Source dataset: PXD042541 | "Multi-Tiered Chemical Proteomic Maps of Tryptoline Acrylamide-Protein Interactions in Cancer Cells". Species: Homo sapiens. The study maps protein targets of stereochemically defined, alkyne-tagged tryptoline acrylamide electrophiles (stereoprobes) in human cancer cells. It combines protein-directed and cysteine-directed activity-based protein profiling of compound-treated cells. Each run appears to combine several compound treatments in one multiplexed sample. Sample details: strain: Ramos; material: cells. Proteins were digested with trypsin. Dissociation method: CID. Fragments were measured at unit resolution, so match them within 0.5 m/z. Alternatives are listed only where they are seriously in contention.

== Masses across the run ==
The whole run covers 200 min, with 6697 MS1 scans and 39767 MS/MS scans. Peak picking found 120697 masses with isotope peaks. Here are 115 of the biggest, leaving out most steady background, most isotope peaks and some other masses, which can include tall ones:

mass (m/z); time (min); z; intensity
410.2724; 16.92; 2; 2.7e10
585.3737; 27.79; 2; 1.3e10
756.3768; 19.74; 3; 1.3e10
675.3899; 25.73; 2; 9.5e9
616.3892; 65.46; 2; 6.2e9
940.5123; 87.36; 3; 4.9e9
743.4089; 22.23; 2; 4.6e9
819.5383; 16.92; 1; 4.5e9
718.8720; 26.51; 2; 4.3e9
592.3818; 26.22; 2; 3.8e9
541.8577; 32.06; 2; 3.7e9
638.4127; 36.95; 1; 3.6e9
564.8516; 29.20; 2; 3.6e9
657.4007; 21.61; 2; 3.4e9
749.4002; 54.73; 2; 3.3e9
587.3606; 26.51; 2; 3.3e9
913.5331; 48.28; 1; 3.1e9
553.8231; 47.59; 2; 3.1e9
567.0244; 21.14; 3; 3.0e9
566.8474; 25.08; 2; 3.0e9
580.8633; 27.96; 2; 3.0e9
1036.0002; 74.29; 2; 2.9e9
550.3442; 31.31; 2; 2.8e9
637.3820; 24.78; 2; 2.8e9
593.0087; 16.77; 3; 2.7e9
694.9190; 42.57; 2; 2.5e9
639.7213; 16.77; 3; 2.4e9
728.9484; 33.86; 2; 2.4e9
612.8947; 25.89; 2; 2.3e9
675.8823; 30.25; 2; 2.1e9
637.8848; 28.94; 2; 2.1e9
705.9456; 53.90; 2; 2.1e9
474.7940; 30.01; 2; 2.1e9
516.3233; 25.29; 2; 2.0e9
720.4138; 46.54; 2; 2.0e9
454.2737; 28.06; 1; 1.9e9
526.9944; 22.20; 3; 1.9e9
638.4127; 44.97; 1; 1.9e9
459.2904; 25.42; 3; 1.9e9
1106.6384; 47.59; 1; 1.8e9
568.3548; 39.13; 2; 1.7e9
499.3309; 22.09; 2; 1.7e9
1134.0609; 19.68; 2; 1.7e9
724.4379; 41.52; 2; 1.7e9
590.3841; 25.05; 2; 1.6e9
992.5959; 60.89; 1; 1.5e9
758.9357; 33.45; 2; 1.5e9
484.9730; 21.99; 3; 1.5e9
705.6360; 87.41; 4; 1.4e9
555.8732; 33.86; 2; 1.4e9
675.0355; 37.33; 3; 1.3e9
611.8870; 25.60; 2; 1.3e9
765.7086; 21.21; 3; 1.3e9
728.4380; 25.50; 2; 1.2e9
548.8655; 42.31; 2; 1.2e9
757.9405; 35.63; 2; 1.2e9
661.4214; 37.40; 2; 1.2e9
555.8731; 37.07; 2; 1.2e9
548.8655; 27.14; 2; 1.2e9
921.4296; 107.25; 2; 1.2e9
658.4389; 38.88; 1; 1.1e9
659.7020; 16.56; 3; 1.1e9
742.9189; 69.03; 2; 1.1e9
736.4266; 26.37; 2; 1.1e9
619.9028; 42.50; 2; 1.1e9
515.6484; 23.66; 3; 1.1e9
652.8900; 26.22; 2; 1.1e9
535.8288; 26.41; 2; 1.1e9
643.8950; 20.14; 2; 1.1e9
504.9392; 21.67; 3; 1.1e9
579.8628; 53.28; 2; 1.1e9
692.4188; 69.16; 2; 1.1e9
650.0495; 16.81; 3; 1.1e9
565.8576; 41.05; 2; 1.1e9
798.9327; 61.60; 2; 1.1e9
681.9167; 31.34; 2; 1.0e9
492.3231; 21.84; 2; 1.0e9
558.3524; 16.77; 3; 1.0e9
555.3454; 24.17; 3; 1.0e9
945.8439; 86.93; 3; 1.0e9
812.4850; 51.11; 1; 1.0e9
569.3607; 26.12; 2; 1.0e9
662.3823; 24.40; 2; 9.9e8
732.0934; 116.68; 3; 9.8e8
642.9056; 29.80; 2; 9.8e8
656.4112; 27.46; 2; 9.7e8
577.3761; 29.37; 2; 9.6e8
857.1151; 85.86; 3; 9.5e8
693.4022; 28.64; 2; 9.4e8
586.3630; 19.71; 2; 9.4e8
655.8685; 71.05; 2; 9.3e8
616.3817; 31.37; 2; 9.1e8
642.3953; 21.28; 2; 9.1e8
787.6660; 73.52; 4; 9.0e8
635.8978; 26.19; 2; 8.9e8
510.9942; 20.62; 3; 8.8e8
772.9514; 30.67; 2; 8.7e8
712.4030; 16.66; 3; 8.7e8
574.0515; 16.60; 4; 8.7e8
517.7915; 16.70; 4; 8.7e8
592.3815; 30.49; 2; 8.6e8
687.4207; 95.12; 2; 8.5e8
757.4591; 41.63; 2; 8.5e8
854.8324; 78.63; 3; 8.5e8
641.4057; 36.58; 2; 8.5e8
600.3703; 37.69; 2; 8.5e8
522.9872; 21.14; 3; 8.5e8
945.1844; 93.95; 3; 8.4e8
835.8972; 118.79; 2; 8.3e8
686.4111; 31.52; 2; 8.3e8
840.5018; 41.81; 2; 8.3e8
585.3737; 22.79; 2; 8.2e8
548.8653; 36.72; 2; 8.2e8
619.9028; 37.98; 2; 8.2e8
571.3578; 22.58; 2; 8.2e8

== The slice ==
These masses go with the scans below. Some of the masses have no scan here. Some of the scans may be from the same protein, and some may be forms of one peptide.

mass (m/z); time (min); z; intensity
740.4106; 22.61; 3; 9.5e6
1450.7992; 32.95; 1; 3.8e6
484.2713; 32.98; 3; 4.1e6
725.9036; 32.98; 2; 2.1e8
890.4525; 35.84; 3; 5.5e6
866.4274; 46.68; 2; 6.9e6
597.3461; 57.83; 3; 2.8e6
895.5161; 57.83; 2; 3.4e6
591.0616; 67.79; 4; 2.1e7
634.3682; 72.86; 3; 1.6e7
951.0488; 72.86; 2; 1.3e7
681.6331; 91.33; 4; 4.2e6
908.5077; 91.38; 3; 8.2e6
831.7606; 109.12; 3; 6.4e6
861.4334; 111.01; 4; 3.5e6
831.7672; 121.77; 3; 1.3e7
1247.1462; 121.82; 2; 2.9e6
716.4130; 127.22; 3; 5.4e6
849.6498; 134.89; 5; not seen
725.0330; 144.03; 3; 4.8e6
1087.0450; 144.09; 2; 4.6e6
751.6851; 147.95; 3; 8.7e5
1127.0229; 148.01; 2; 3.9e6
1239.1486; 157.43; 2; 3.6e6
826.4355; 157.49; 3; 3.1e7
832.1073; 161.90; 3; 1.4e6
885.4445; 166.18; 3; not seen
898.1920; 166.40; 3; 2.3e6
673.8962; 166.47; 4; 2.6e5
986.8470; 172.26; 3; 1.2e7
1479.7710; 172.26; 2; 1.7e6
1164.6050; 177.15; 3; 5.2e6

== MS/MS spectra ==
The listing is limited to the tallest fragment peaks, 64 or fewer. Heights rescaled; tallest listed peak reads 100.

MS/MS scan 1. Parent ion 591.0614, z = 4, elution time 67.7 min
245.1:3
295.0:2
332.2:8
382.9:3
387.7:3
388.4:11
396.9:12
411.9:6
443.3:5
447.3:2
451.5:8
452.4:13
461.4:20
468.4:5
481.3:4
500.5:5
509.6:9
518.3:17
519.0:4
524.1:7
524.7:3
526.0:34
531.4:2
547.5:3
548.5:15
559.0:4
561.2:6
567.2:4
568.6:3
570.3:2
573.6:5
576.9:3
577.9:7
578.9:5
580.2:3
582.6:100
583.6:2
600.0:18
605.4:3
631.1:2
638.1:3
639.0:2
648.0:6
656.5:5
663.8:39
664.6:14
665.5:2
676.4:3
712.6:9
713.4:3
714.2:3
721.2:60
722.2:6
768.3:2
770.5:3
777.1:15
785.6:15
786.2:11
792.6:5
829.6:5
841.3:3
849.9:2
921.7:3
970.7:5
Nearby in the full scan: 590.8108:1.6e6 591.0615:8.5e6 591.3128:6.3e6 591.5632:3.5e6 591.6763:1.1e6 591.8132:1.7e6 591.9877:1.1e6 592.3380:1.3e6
Possible peptides:
1) (tmtpro)-WDYTAQQDQELDIK(tmtpro) (confidence 0.80)
Annotation: 396.9 is y4++ | 451.5 is y1 | 461.4 is y5++ | 582.6 is y7++ | 721.2 is b9++ | 785.6 is b10++ | 792.6 is y4 | 921.7 is y5

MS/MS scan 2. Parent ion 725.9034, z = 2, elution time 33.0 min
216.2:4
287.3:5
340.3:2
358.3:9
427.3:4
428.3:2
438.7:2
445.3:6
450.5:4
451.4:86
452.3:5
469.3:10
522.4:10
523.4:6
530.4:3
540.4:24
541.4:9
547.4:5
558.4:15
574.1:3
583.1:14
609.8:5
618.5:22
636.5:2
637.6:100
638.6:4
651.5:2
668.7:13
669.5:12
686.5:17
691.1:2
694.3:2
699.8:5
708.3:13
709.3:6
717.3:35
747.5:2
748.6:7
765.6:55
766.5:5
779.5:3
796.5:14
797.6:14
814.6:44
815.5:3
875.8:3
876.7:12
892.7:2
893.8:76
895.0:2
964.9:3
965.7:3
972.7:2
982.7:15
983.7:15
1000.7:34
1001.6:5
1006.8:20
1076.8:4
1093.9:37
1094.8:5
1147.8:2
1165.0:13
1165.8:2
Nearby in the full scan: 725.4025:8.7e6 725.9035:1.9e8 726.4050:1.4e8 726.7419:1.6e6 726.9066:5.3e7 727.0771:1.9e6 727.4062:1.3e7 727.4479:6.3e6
Possible peptides:
1) NTAASLQQWK(tmtpro) (confidence 0.99)
Annotation: 216.2 is b2 | 287.3 is b3 | 340.3 is b4-H2O | 358.3 is b4 | 427.3 is b5-H2O | 445.3 is b5 | 451.4 is y1 | 452.3 is y1 iso1 | 530.4 is a6 | 540.4 is b6-H2O | 558.4 is b6 | 583.1 is y7++ | 618.5 is y8++ | 637.6 is y2 | 638.6 is y2 iso1 | 686.5 is b7 | 717.3 is p-H2O++ | 748.6 is y3-NH3 | 765.6 is y3 | 766.5 is y3 iso1 | 796.5 is b8-H2O | 797.6 is b8-NH3 | 814.6 is b8 | 815.5 is b8 iso1 | 875.8 is y4-H2O | 876.7 is y4-NH3 | 893.8 is y4 | 972.7 is a9 | 982.7 is b9-H2O | 983.7 is b9-NH3 | 1000.7 is b9 | 1001.6 is b9 iso1 | 1006.8 is y5 | 1076.8 is y6-NH3 | 1093.9 is y6 | 1094.8 is y6 iso1 | 1147.8 is y7-NH3 | 1165.0 is y7 | 1165.8 is y7 iso1

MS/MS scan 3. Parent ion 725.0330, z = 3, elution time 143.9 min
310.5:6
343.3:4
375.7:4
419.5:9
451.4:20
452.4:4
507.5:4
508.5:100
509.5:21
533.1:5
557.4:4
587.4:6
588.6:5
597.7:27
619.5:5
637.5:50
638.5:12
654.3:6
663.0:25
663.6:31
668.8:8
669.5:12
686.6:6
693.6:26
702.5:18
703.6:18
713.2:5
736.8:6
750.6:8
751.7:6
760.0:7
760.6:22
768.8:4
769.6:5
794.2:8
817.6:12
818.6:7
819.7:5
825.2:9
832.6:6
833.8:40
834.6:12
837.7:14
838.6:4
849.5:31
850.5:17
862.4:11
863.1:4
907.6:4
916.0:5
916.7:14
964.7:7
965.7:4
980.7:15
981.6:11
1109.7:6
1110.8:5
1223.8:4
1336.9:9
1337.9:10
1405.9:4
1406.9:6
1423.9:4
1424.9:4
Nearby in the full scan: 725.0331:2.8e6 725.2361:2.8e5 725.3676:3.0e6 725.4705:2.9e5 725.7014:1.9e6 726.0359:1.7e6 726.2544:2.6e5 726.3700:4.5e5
Possible peptides:
1) VENPFDFMENISLEGK(tmtpro) (confidence 0.99)
Annotation: 343.3 is b3 | 419.5 is y5++ | 451.4 is y1 | 452.4 is y1 iso1 | 508.5 is y2 | 509.5 is y2 iso1 | 533.1 is y7++ | 587.4 is b5 | 597.7 is y8++ | 619.5 is y3-H2O | 637.5 is y3 | 638.5 is y3 iso1 | 663.0 is y9++ | 702.5 is b6 | 736.8 is y10++ | 750.6 is y4 | 760.0 is b13-H2O++ | 794.2 is y11++ | 833.8 is b14++ | 837.7 is y5 | 838.6 is y5 iso1 | 849.5 is b7 | 850.5 is b7 iso1 | 862.4 is b15++ | 916.0 is y13++ | 980.7 is b8 | 981.6 is b8 iso1 | 1109.7 is b9 | 1110.8 is b9 iso1 | 1223.8 is b10 | 1336.9 is b11 | 1337.9 is b11 iso1 | 1423.9 is b12 | 1424.9 is b12 iso1

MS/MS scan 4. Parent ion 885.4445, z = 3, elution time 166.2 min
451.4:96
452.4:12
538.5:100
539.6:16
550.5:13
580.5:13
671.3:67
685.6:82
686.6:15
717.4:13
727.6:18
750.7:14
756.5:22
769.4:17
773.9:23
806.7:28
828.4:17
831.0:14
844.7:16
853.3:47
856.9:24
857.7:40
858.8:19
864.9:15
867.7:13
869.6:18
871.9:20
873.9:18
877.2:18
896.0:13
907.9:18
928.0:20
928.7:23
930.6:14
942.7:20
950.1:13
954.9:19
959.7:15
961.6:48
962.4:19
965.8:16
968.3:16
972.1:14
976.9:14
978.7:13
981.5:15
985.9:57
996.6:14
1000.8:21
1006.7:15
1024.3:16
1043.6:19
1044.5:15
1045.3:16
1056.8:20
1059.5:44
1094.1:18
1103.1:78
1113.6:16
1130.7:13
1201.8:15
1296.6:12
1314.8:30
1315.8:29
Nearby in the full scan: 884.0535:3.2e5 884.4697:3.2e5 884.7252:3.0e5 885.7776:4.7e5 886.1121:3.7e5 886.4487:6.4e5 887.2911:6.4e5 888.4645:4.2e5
Possible peptides:
1) SYYEANDVTSAINIIDEAFSK(tmtpro) (confidence 0.99)
Annotation: 451.4 is y1 | 452.4 is y1 iso1 | 538.5 is y2 | 539.6 is y2 iso1 | 671.3 is y9++ | 685.6 is y3 | 686.6 is y3 iso1 | 727.6 is y10++ | 756.5 is y4 | 806.7 is y12++ | 828.4 is b15++ | 942.7 is b8 | 950.1 is b17++ | 985.9 is b18++ | 1000.8 is y6 | 1043.6 is b9 | 1044.5 is b9 iso1 | 1056.8 is y17++ | 1059.5 is b19++ | 1113.6 is y7 or b10-NH3 | 1130.7 is b10 | 1201.8 is b11 | 1314.8 is b12 | 1315.8 is b12 iso1

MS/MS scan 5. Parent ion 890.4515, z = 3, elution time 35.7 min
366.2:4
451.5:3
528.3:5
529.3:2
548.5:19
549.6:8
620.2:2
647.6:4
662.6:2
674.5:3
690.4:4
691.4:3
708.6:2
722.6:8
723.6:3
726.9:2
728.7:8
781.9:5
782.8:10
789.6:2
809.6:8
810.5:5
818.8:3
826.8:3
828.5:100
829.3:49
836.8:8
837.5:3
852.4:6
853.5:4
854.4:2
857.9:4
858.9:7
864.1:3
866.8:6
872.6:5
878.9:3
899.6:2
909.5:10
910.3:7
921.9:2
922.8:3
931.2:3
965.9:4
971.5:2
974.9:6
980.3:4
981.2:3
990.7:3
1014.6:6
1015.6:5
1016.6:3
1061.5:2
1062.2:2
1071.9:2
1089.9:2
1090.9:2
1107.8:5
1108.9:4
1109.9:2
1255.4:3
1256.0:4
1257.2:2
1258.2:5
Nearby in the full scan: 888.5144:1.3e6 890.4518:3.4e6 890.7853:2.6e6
Possible peptides:
1) (tmtpro)-TYLVNSSDSGSSQTESPSSK(tmtpro) (confidence 0.60)
Annotation: 451.5 is y1 | 722.6 is y4 | 723.6 is y4 iso1 | 809.6 is y5 | 810.5 is y5 iso1

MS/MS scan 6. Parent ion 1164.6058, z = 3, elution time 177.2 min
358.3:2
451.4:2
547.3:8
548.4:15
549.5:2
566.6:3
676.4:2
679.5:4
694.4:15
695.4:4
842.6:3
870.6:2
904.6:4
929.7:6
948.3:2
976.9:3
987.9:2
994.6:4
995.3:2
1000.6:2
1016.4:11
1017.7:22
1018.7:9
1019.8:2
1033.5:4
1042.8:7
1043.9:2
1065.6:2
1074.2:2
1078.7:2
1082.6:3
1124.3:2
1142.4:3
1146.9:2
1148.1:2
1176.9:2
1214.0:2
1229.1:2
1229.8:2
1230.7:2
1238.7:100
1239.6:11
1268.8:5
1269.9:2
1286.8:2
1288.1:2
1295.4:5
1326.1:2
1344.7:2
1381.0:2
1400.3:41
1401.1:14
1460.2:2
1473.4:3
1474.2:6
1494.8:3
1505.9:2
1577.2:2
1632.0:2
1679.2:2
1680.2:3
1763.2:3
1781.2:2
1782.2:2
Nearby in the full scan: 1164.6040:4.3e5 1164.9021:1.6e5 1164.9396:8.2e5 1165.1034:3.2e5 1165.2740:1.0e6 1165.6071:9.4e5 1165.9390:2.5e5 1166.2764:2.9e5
Possible peptides:
1) (ac)-M(ox)DELFPLIFPAEPAQASGPYVEIIEQPK(tmtpro) (confidence 0.90)
Annotation: 451.4 is y1 | 547.3 is b4 | 548.4 is y2 | 549.5 is y2 iso1 | 694.4 is b5 | 695.4 is b5 iso1 | 870.6 is b15-H2O++ | 904.6 is b7 | 1016.4 is y16++ | 1017.7 is b8 | 1018.7 is b8 iso1 | 1238.7 is y20++

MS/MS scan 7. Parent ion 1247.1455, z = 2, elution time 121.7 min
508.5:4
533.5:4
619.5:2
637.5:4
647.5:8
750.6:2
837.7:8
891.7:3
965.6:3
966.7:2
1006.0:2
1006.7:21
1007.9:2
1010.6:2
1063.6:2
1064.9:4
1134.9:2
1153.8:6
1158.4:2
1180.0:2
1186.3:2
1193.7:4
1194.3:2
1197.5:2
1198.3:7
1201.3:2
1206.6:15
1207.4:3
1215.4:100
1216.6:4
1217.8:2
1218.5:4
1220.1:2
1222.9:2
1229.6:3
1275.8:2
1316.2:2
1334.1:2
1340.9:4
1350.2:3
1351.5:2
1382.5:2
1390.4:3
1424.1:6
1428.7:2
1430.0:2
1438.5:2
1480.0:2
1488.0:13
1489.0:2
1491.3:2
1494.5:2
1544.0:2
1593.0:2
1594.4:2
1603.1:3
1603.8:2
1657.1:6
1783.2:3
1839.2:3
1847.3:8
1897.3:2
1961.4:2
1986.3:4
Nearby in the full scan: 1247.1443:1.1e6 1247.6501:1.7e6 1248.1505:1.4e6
Against scan 3, this peptide measures about 320.20 Da heavier. Recurring here: that scan's y2, y3, y4 and y5. Shifted by that mass: that scan's b9 to 1430.0, b10 to 1544.0, b11 to 1657.1.
Possible peptides:
1) (tmtpro)-VENPFDFM(ox)ENISLEGK(tmtpro) (confidence 0.99)
Annotation: 508.5 is y2 | 533.5 is b2 | 637.5 is y3 | 647.5 is b3 | 750.6 is y4 | 837.7 is y5 | 891.7 is b5 | 1006.7 is b6 | 1007.9 is b6 iso1 | 1064.9 is y7 | 1153.8 is b7 | 1340.9 is y9 | 1430.0 is b9 | 1488.0 is y10 | 1489.0 is y10 iso1 | 1544.0 is b10 | 1603.1 is y11 | 1657.1 is b11 | 1839.2 is b13-H2O | 1986.3 is b14

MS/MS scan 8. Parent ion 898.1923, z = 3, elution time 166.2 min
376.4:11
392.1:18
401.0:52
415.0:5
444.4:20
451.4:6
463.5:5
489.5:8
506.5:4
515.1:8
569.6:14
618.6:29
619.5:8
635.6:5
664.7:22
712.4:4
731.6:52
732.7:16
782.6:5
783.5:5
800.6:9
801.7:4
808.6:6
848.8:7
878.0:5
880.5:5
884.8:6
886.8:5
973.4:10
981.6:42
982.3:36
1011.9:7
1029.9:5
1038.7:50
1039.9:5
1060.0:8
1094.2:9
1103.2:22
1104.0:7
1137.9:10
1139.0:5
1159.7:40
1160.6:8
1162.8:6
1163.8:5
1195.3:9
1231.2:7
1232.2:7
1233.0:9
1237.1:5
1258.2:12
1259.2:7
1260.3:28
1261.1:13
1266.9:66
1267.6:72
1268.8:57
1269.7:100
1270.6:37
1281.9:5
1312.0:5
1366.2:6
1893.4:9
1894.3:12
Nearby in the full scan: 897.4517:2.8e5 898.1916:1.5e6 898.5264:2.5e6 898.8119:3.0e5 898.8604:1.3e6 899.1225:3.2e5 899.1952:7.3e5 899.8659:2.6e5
Possible peptides:
1) (tmtpro)-ALELPPLVVEGIELDQLDLRR (confidence 0.99)
Annotation: 376.4 is b1 | 401.0 is y6++ | 444.4 is y3 | 489.5 is b2 | 515.1 is y8++ | 569.6 is b8++ | 618.6 is b3 | 619.5 is b3 iso1 | 664.7 is y11++ | 731.6 is b4 | 732.7 is b4 iso1 | 782.6 is y6-H2O | 800.6 is y6 | 801.7 is y6 iso1 | 884.8 is y15++ | 981.6 is y17++ | 1038.7 is b7 | 1039.9 is b7 iso1 | 1137.9 is b8 | 1139.0 is b8 iso1 | 1237.1 is b9 | 1366.2 is b10

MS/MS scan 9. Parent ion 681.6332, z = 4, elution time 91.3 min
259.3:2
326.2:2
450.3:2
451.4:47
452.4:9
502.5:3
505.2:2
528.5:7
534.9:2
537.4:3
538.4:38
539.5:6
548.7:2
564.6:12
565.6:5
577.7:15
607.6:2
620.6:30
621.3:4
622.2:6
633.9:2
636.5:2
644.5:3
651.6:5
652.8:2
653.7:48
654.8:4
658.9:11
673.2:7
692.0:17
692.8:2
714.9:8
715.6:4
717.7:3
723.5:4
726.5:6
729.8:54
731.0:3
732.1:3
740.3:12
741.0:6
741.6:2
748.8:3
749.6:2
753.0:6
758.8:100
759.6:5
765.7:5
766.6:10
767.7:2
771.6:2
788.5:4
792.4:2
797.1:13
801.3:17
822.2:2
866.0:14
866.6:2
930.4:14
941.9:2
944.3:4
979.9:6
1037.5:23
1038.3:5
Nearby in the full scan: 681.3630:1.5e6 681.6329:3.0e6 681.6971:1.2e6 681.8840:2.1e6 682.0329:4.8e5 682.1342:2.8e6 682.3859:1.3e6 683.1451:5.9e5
Possible peptides:
1) (tmtpro)-K(tmtpro)AEASFWTAEEVDLSK(tmtpro) (confidence 0.99)
Annotation: 451.4 is y1 | 452.4 is y1 iso1 | 538.4 is y2 | 539.5 is y2 iso1 | 651.6 is y3 | 765.7 is b8++ | 766.6 is y4 | 767.7 is y4 iso1 | 801.3 is b9++ | 866.0 is b10++ | 930.4 is b11++ | 1037.5 is b13++

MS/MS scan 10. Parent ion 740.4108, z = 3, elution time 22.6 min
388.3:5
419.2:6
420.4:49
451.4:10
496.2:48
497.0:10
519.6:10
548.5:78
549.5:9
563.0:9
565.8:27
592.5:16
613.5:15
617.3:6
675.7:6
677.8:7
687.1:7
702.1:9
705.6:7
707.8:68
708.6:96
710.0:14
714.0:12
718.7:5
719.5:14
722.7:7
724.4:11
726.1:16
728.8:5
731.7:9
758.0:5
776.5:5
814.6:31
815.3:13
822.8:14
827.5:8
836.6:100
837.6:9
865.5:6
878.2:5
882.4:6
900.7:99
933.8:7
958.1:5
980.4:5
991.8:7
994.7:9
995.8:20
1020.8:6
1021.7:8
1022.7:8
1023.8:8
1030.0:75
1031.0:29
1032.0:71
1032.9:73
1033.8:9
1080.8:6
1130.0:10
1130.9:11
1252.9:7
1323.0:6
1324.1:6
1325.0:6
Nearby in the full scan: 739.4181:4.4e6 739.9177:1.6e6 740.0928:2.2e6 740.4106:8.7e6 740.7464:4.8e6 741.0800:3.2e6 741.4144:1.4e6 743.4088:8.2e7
Possible peptides:
1) (tmtpro)-N(deam)GDIC(cam)ETSGK(tmtpro)PK(tmtpro) (confidence 0.95)
Annotation: 420.4 is b1 | 451.4 is y1 | 519.6 is y4++ | 548.5 is y2 | 549.5 is y2 iso1 | 563.0 is y5++ | 592.5 is b3 | 613.5 is y6++ | 705.6 is b4 | 758.0 is y8++ | 814.6 is y9++ | 827.5 is b10-H2O++ | 836.6 is b10++ | 865.5 is b5 | 900.7 is y11++ | 994.7 is b6 | 1020.8 is y4-NH3

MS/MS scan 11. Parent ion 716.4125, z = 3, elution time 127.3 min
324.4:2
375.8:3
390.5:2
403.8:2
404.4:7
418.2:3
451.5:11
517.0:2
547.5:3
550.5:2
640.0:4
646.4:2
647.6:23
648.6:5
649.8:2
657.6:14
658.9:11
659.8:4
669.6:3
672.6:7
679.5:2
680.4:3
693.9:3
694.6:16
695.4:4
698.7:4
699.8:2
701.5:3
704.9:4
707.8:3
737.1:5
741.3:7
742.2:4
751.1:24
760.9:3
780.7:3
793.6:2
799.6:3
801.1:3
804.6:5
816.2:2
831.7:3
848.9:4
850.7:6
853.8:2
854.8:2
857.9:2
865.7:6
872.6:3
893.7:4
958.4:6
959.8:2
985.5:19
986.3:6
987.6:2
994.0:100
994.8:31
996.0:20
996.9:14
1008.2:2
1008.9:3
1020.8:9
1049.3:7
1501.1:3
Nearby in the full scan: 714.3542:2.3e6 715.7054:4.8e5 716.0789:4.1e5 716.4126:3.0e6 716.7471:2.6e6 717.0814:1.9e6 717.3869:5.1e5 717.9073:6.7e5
Possible peptides:
1) (tmtpro)-IEQEFLTEALPVK(tmtpro) and a sodium ion in place of a proton (+21.982 Da), position not fixed by the fragments (confidence 0.40)
Annotation: 324.4 is y3++ | 390.5 is a1 | 451.5 is y1 | 547.5 is b2 | 550.5 is y2 | 647.6 is y3 | 648.6 is y3 iso1 | 657.6 is b3-H2O | 658.9 is b8++ | 672.6 is y9++ | 694.6 is b9++ | 737.1 is y10++ | 751.1 is b10++ | 799.6 is b11++ | 801.1 is y11++ | 804.6 is b4 | 831.7 is y5 | 865.7 is y12++

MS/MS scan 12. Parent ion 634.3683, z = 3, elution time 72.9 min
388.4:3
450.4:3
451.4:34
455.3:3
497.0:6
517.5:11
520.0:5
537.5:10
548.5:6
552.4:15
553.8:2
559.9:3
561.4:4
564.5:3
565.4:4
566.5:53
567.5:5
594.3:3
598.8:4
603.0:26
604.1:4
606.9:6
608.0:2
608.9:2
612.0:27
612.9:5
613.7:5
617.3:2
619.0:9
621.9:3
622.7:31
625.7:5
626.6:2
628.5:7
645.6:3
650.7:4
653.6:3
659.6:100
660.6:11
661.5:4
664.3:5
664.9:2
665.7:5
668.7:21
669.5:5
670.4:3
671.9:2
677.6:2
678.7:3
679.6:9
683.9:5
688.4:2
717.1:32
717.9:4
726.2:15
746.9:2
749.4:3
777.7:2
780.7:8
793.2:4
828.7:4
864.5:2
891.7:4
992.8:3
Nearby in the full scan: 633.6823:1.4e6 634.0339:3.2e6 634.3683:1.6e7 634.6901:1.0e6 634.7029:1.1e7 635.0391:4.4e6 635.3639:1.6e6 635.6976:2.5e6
Possible peptides:
1) (tmtpro)-IVPYNTETLDK(tmtpro) (confidence 0.99)
Annotation: 451.4 is y1 | 517.5 is b2 | 548.5 is y2-H2O | 552.4 is b7-H2O++ | 566.5 is y2 | 567.5 is y2 iso1 | 603.0 is b8-H2O++ | 612.0 is b8++ | 659.6 is b9-H2O++ | 668.7 is b9++ | 679.6 is y3 | 717.1 is b10-H2O++ | 726.2 is b10++ | 777.7 is b4 | 780.7 is y4

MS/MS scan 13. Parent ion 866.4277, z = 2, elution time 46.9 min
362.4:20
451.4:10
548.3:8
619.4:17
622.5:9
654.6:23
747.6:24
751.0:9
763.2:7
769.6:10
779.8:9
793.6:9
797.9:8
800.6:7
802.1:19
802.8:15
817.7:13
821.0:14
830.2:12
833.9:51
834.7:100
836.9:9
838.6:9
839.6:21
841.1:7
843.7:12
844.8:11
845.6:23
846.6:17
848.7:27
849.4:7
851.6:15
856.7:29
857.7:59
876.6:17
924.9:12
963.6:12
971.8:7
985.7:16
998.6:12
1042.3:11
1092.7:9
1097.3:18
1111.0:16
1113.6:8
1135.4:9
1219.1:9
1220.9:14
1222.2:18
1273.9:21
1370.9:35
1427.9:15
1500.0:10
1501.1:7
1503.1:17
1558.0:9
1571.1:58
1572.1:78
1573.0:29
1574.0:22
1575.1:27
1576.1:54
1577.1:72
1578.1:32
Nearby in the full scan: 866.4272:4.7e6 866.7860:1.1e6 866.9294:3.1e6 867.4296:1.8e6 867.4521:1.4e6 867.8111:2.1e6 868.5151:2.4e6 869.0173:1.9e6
Possible peptides:
1) (tmtpro)-GPC(cam)QESFYNLGR (confidence 0.99)
Annotation: 362.4 is b1 | 619.4 is b3 | 622.5 is y5 | 747.6 is b4 | 769.6 is y6 | 838.6 is y7-H2O | 839.6 is y7-NH3 | 848.7 is a5 | 856.7 is y7 | 857.7 is p-H2O++ | 876.6 is b5 | 963.6 is b6 | 985.7 is y8 | 1092.7 is b7-H2O | 1113.6 is y9 | 1273.9 is y10 or b8 | 1370.9 is y11 | 1558.0 is b11

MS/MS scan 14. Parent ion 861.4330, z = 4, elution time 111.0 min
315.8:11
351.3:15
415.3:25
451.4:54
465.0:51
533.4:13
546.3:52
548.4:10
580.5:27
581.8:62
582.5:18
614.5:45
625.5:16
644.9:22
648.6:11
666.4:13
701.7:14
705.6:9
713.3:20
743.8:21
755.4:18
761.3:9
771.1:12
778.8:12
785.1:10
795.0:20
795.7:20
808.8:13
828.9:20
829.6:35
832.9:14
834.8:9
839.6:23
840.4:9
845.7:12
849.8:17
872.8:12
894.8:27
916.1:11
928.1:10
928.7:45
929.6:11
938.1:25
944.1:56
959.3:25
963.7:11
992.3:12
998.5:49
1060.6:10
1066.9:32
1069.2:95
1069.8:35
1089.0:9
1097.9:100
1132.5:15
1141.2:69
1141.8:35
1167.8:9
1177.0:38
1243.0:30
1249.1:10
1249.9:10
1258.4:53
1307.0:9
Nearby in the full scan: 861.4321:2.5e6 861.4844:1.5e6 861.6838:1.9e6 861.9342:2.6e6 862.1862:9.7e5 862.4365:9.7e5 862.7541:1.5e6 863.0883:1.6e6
Possible peptides:
1) (tmtpro)-LDPAQVYASGPNAWDTAVHDASEEYK(tmtpro) (confidence 0.99)
Annotation: 451.4 is y1 | 533.4 is b2 | 614.5 is y2 | 701.7 is b4 | 713.3 is y16+++ | 785.1 is y19+++ | 795.0 is b13++ | 829.6 is b5 | 928.1 is y13++ | 928.7 is b6 | 929.6 is b6 iso1 | 963.7 is y14++ | 1069.2 is y16++ | 1097.9 is y17++ | 1141.2 is y18++ | 1167.8 is y19-H2O++ | 1177.0 is y19++ | 1243.0 is b21++ | 1258.4 is y20++

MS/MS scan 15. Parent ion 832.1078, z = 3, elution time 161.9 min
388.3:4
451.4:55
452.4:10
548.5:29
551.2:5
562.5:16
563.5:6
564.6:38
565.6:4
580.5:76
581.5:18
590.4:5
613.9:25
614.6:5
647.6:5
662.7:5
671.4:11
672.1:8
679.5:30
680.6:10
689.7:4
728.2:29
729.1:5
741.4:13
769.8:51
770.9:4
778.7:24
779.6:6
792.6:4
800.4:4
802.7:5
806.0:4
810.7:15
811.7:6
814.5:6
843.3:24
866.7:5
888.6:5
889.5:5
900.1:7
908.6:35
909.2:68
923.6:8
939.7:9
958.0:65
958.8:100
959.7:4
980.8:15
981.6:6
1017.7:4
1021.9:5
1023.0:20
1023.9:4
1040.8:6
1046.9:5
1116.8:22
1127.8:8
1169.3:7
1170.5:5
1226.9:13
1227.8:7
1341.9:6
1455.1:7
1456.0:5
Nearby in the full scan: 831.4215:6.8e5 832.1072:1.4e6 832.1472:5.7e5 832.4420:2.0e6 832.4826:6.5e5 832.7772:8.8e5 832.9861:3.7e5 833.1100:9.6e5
Possible peptides:
1) (tmtpro)-LGFDENFVDLTEMVEK(tmtpro) (confidence 0.99)
Annotation: 451.4 is y1 | 452.4 is y1 iso1 | 562.5 is y2-H2O | 564.6 is b7++ | 580.5 is y2 | 581.5 is y2 iso1 | 613.9 is b8++ | 671.4 is b9++ | 679.5 is y3 | 680.6 is y3 iso1 | 728.2 is b10++ | 769.8 is b11-H2O++ | 778.7 is b11++ | 792.6 is y4-H2O | 810.7 is y4 | 811.7 is y4 iso1 | 843.3 is b12++ | 866.7 is b5 | 908.6 is b13++ | 939.7 is y5 | 958.0 is b14++ | 980.8 is b6 | 981.6 is b6 iso1 | 1023.0 is b15++ | 1040.8 is y6 | 1127.8 is b7 | 1226.9 is b8 | 1227.8 is b8 iso1 | 1341.9 is b9 | 1455.1 is b10 | 1456.0 is b10 iso1

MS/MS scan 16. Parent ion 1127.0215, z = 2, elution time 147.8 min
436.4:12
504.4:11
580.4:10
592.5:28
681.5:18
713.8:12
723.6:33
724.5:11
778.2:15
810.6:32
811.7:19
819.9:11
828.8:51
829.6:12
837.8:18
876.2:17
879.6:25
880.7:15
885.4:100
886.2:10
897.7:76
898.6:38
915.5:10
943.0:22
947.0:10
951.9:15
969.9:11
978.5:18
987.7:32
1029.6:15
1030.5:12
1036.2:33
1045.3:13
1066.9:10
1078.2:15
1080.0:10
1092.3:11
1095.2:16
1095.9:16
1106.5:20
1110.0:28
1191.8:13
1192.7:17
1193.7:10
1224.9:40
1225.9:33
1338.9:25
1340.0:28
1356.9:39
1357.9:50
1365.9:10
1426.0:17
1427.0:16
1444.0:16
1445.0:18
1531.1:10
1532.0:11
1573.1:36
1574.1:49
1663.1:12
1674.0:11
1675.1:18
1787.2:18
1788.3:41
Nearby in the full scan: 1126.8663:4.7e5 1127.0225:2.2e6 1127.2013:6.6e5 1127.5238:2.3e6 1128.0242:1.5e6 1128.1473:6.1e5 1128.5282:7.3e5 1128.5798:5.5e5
Possible peptides:
1) (tmtpro)-MGVMSSPTENSFTLDADF (confidence 0.99)
Annotation: 436.4 is b1 | 580.4 is y5 | 592.5 is b3 | 681.5 is y6 | 723.6 is b4 | 724.5 is b4 iso1 | 810.6 is b5 | 811.7 is b5 iso1 | 828.8 is y7 | 879.6 is b6-H2O | 880.7 is b6-H2O iso1 | 897.7 is b6 | 898.6 is b6 iso1 | 915.5 is y8 | 1029.6 is y9 | 1030.5 is y9 iso1 | 1095.9 is b8 | 1224.9 is b9 | 1225.9 is b9 iso1 | 1338.9 is b10 | 1356.9 is y12 | 1426.0 is b11 | 1427.0 is b11 iso1 | 1444.0 is y13 | 1445.0 is y13 iso1 | 1531.1 is y14 | 1532.0 is y14 iso1 | 1573.1 is b12 | 1674.0 is b13 | 1787.2 is b14

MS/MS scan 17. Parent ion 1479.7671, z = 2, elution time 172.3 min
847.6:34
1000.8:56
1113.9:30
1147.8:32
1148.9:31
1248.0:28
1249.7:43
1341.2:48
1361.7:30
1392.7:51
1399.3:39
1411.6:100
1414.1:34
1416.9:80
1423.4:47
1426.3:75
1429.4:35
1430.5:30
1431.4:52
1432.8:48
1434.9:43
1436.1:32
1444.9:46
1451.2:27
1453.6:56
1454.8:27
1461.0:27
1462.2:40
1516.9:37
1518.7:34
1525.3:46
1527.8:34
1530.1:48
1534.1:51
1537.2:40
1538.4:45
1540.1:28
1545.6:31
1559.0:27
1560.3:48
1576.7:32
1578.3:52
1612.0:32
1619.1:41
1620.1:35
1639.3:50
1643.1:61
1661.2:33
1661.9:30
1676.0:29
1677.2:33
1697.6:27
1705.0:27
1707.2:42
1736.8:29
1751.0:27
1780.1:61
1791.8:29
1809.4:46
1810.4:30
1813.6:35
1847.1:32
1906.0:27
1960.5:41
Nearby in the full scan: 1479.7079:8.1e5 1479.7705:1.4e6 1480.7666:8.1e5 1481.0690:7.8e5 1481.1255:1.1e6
Relative to scan 4, the neutral mass is about 304.21 Da heavier. Recurring here: that scan's y6. Shifted by that mass: scan 4's b10 to 1434.9, b12 to 1619.1.
Possible peptides:
1) (tmtpro)-SYYEANDVTSAINIIDEAFSK(tmtpro) (confidence 0.90)
Annotation: 847.6 is b4 | 1000.8 is y6 | 1113.9 is y7 | 1147.8 is b7 | 1341.2 is y9 | 1434.9 is b10 | 1436.1 is b10 iso1 | 1525.3 is y11 | 1612.0 is y12 | 1619.1 is b12 | 1620.1 is b12 iso1 | 1705.0 is a13

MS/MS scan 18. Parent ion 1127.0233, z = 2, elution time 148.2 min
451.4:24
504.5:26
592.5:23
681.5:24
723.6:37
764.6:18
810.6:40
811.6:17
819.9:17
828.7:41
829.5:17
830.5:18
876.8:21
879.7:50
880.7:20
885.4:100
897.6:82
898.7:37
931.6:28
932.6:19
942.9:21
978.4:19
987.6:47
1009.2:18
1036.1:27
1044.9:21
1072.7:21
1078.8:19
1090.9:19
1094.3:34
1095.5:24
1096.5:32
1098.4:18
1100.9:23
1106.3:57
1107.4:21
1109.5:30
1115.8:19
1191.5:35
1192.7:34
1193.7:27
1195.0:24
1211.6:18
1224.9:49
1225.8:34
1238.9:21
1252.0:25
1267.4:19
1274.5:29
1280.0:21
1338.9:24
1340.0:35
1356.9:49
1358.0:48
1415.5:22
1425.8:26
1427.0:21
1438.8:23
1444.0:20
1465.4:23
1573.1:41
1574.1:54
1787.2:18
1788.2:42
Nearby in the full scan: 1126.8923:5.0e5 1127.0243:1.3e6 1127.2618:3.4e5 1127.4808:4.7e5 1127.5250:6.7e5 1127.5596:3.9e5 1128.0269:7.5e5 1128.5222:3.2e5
Same precursor as scan 16 and at about the same time. Recurring here: scan 16's b9, b10, b12, b14, y6, y7, y12 and y13.
Possible peptides:
1) (tmtpro)-MGVMSSPTENSFTLDADF (confidence 0.99)
Annotation: 592.5 is b3 | 681.5 is y6 | 723.6 is b4 | 810.6 is b5 | 811.6 is b5 iso1 | 828.7 is y7 | 829.5 is y7 iso1 | 879.7 is b6-H2O | 880.7 is b6-H2O iso1 | 897.6 is b6 | 898.7 is b6 iso1 | 1224.9 is b9 | 1225.8 is b9 iso1 | 1338.9 is b10 | 1356.9 is y12 | 1358.0 is y12 iso1 | 1425.8 is b11 or y13-H2O | 1444.0 is y13 | 1573.1 is b12 | 1787.2 is b14

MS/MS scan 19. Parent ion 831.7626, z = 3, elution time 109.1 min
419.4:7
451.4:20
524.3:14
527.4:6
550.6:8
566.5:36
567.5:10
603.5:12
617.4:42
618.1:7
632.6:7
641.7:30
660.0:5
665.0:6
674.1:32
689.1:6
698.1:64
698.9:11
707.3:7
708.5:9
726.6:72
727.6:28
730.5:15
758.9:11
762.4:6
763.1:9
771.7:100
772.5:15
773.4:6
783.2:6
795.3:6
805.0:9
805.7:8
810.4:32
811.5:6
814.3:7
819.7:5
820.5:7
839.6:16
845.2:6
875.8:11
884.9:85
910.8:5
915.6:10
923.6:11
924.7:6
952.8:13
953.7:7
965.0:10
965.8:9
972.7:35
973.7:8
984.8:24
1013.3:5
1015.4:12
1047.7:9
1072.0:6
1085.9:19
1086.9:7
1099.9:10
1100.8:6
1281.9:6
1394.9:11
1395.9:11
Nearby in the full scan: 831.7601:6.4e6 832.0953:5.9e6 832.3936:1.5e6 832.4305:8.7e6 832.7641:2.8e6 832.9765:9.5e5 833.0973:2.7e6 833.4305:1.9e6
Possible peptides:
1) (tmtpro)-NSGSC(cam)LGGDEIFLLC(cam)DK(tmtpro) (confidence 0.99)
Annotation: 419.4 is b1 | 451.4 is y1 | 550.6 is y6++ | 566.5 is y2 | 567.5 is y2 iso1 | 641.7 is b10++ | 689.1 is b11-H2O++ | 698.1 is b11++ | 708.5 is y3-H2O | 726.6 is y3 | 727.6 is y3 iso1 | 771.7 is b12++ | 810.4 is b5 | 811.5 is b5 iso1 | 839.6 is y4 | 875.8 is b14-H2O++ | 884.9 is b14++ | 923.6 is b6 | 924.7 is b6 iso1 | 952.8 is y5 | 953.7 is y5 iso1 | 1013.3 is b16-H2O++ | 1099.9 is y6 | 1100.8 is y6 iso1 | 1281.9 is b10 | 1394.9 is b11 | 1395.9 is b11 iso1

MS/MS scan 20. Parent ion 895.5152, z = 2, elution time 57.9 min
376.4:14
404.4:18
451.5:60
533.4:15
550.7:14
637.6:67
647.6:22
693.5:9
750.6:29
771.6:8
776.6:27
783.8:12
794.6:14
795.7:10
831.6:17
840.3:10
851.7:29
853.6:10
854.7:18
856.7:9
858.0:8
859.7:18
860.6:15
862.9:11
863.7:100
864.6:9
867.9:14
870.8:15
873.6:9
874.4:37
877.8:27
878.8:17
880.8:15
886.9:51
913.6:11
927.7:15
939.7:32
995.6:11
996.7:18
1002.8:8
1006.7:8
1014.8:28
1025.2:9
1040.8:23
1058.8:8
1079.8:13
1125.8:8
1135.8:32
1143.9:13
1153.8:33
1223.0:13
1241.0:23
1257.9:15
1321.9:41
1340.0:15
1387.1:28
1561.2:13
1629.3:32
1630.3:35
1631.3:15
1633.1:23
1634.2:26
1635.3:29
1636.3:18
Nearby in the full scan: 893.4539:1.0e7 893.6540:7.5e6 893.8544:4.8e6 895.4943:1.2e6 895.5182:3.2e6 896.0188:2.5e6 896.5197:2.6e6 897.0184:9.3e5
Possible peptides:
1) (tmtpro)-VENEYTISVK(tmtpro) (confidence 0.99)
Annotation: 376.4 is a1 | 404.4 is b1 | 451.5 is y1 | 533.4 is b2 | 550.7 is y2 | 637.6 is y3 | 647.6 is b3 | 750.6 is y4 | 776.6 is b4 | 851.7 is y5 | 886.9 is p-H2O++ | 939.7 is b5 | 996.7 is y6-H2O | 1014.8 is y6 | 1040.8 is b6 | 1125.8 is y7-H2O | 1135.8 is b7-H2O | 1143.9 is y7 | 1153.8 is b7 | 1257.9 is y8 | 1321.9 is b9-H2O | 1340.0 is b9

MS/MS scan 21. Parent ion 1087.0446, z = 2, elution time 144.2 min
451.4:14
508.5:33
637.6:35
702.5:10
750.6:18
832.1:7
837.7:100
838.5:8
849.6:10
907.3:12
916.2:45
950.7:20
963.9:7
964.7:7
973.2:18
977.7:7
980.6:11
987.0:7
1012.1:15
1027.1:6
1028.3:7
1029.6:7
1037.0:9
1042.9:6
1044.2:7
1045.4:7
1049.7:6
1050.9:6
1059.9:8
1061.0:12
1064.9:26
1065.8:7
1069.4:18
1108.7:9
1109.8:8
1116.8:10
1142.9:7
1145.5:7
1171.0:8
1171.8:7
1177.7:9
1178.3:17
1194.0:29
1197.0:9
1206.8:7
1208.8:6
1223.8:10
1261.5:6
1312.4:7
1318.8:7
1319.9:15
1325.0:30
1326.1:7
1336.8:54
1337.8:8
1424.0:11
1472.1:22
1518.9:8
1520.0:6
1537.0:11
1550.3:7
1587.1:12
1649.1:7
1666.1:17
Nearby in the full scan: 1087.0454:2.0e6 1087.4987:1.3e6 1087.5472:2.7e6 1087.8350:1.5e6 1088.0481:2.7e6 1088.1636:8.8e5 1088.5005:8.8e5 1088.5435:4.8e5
Same neutral mass as scan 3, in a different charge state and at about the same time. Recurring here: scan 3's b11, b12, y1, y2, y3, y4, y5 and y13++.
Possible peptides:
1) VENPFDFMENISLEGK(tmtpro) (confidence 0.99)
Annotation: 451.4 is y1 | 508.5 is y2 | 637.6 is y3 | 702.5 is b6 | 750.6 is y4 | 837.7 is y5 | 838.5 is y5 iso1 | 849.6 is b7 | 907.3 is y13-H2O++ | 916.2 is y13++ | 950.7 is y6 | 973.2 is y14++ | 980.6 is b8 | 1064.9 is y7 | 1065.8 is y7 iso1 | 1194.0 is y8 | 1206.8 is b10-NH3 | 1223.8 is b10 | 1318.8 is b11-H2O | 1319.9 is b11-NH3 | 1325.0 is y9 | 1326.1 is y9 iso1 | 1336.8 is b11 | 1337.8 is b11 iso1 | 1424.0 is b12 | 1472.1 is y10 | 1518.9 is b13-H2O | 1537.0 is b13 | 1587.1 is y11 | 1649.1 is b14-NH3 | 1666.1 is b14

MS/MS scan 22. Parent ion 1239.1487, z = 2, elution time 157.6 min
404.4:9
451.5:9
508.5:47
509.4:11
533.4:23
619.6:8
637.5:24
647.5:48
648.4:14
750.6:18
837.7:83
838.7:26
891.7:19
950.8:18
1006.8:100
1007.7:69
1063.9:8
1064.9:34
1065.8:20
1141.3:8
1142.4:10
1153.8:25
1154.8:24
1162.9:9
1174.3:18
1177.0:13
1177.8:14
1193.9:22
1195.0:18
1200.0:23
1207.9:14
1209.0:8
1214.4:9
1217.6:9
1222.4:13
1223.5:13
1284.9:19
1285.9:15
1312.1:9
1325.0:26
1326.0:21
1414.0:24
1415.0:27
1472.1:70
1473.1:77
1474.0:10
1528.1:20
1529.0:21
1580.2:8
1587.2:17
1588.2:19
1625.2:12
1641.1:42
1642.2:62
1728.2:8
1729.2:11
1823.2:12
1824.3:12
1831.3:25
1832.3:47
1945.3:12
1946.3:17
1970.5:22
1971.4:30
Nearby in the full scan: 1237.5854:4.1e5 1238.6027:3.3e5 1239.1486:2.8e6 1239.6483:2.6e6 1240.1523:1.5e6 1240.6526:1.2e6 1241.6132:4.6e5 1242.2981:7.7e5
Against scan 3, the neutral mass is about 304.21 Da heavier. Recurring here: that scan's y1, y2, y3, y4 and y5. Shifted by that mass: that scan's b3 to 647.5, b5 to 891.7, b6 to 1006.8, b7 to 1153.8, b8 to 1284.9.
Possible peptides:
1) (tmtpro)-VENPFDFMENISLEGK(tmtpro) (confidence 0.99)
Annotation: 404.4 is b1 | 451.5 is y1 | 508.5 is y2 | 509.4 is y2 iso1 | 533.4 is b2 | 619.6 is a3 or y3-H2O | 637.5 is y3 | 647.5 is b3 | 648.4 is b3 iso1 | 750.6 is y4 | 837.7 is y5 | 838.7 is y5 iso1 | 891.7 is b5 | 950.8 is y6 | 1006.8 is b6 | 1007.7 is b6 iso1 | 1064.9 is y7 | 1065.8 is y7 iso1 | 1153.8 is b7 | 1193.9 is y8 | 1195.0 is y8 iso1 | 1284.9 is b8 | 1285.9 is b8 iso1 | 1325.0 is y9 | 1326.0 is y9 iso1 | 1414.0 is b9 | 1415.0 is b9 iso1 | 1472.1 is y10 | 1473.1 is y10 iso1 | 1528.1 is b10 | 1529.0 is b10 iso1 | 1587.2 is y11 | 1588.2 is y11 iso1 | 1641.1 is b11 | 1728.2 is b12 | 1823.2 is b13-H2O | 1824.3 is b13-H2O iso1 | 1831.3 is y13 | 1945.3 is y14

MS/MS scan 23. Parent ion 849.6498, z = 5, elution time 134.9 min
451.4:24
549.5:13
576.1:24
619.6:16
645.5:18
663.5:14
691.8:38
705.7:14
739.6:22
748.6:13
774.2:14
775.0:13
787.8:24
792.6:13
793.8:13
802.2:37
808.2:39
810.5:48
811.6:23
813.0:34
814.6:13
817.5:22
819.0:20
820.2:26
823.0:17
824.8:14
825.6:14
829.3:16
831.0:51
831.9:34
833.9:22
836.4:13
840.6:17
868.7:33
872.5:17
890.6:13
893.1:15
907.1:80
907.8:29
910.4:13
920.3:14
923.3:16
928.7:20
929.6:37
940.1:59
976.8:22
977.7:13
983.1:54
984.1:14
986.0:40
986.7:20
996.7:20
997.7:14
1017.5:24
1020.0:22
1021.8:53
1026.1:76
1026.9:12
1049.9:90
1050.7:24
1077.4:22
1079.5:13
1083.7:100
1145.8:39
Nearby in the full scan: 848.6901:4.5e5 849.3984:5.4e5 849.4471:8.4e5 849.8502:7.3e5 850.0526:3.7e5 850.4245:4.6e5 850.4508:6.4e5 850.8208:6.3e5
Possible peptides:
1) (tmtpro)-AEASFWTAEEVDLSK(tmtpro)DIQHWESLK(tmtpro)PEER as its M+1 isotope (confidence 0.98)
Annotation: 663.5 is b4 | 739.6 is y9++ | 802.2 is y14+++ | 808.2 is y10++ | 810.5 is b5 | 811.6 is b5 iso1 | 831.0 is y15+++ | 868.7 is y16+++ | 907.1 is y17+++ | 928.7 is y12++ | 940.1 is y18+++ | 983.1 is y19+++ | 1026.1 is y20+++ | 1049.9 is y21+++ | 1079.5 is b7-H2O

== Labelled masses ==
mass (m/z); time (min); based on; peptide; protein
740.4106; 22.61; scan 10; (tmtpro)-N(deam)GDIC(cam)ETSGK(tmtpro)PK(tmtpro); SMN1
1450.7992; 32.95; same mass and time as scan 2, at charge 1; NTAASLQQWK(tmtpro); SMN1
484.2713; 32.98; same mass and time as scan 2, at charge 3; NTAASLQQWK(tmtpro); SMN1
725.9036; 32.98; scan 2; NTAASLQQWK(tmtpro); SMN1
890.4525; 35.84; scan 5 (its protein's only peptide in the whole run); (tmtpro)-TYLVNSSDSGSSQTESPSSK(tmtpro) (uncertain); KATNBL1, if the peptide is right (rests on one peptide)
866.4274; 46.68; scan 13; (tmtpro)-GPC(cam)QESFYNLGR; GTF3C3
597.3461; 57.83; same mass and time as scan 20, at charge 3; (tmtpro)-VENEYTISVK(tmtpro); PIK3AP1
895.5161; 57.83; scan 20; (tmtpro)-VENEYTISVK(tmtpro); PIK3AP1
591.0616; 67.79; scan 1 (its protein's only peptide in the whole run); (tmtpro)-WDYTAQQDQELDIK(tmtpro) (uncertain); NCK2, if the peptide is right (rests on one peptide)
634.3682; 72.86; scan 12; (tmtpro)-IVPYNTETLDK(tmtpro); PIK3AP1
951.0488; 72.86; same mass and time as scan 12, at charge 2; (tmtpro)-IVPYNTETLDK(tmtpro); PIK3AP1
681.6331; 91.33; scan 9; (tmtpro)-K(tmtpro)AEASFWTAEEVDLSK(tmtpro); RRM2
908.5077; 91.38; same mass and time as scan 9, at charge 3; (tmtpro)-K(tmtpro)AEASFWTAEEVDLSK(tmtpro); RRM2
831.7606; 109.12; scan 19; (tmtpro)-NSGSC(cam)LGGDEIFLLC(cam)DK(tmtpro); RELA
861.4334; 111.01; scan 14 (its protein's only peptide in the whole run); (tmtpro)-LDPAQVYASGPNAWDTAVHDASEEYK(tmtpro); TMEM222 (rests on one peptide)
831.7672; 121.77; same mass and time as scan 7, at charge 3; (tmtpro)-VENPFDFM(ox)ENISLEGK(tmtpro); RRM2
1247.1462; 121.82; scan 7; (tmtpro)-VENPFDFM(ox)ENISLEGK(tmtpro); RRM2
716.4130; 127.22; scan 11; (tmtpro)-IEQEFLTEALPVK(tmtpro) with a sodium ion in place of a proton (+21.982 Da); the site is not settled (only a guess); RRM2, if the peptide is right
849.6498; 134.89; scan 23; (tmtpro)-AEASFWTAEEVDLSK(tmtpro)DIQHWESLK(tmtpro)PEER as its M+1 isotope; RRM2
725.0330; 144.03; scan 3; VENPFDFMENISLEGK(tmtpro); RRM2
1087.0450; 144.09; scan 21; VENPFDFMENISLEGK(tmtpro); RRM2
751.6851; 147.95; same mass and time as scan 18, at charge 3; (tmtpro)-MGVMSSPTENSFTLDADF; RRM2
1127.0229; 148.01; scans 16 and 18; (tmtpro)-MGVMSSPTENSFTLDADF; RRM2
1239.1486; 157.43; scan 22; (tmtpro)-VENPFDFMENISLEGK(tmtpro); RRM2
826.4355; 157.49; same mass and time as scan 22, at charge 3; (tmtpro)-VENPFDFMENISLEGK(tmtpro); RRM2
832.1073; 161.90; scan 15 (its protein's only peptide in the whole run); (tmtpro)-LGFDENFVDLTEMVEK(tmtpro); POLI (rests on one peptide)
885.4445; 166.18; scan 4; SYYEANDVTSAINIIDEAFSK(tmtpro); GTF3C3
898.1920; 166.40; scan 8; (tmtpro)-ALELPPLVVEGIELDQLDLRR; GTF3C3
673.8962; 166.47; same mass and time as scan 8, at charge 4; (tmtpro)-ALELPPLVVEGIELDQLDLRR; GTF3C3
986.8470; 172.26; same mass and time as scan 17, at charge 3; (tmtpro)-SYYEANDVTSAINIIDEAFSK(tmtpro); GTF3C3
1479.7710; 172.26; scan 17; (tmtpro)-SYYEANDVTSAINIIDEAFSK(tmtpro); GTF3C3
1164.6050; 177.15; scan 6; (ac)-M(ox)DELFPLIFPAEPAQASGPYVEIIEQPK(tmtpro); RELA

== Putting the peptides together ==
- Scans 2 and 10: 2 peptides of Survival motor neuron protein (SMN1, Q16637). These scans cover residues 56-67 and 84-93 of its 294 residues.
- Scans 3, 7, 9, 16, 18, 21, 22 and 23: 4 peptides of Ribonucleoside-diphosphate reductase subunit M2 (RRM2, P31350). These scans cover residues 96-124, 343-358 and 372-389 of its 389 residues. Scan 11 may belong here too.
- Scans 4, 8, 13 and 17: 3 peptides of General transcription factor 3C polypeptide 3 (GTF3C3, Q9Y5Q9). These scans cover residues 299-319, 808-819 and 837-857 of its 886 residues.
- Scans 6 and 19: 2 peptides of Transcription factor p65 (RELA, Q04206). These scans cover residues 1-28 and 202-218 of its 551 residues.
- Scans 12 and 20: 2 peptides of Phosphoinositide 3-kinase adapter protein 1 (PIK3AP1, Q6ZUJ8). These scans cover residues 226-235 and 289-299 of its 805 residues.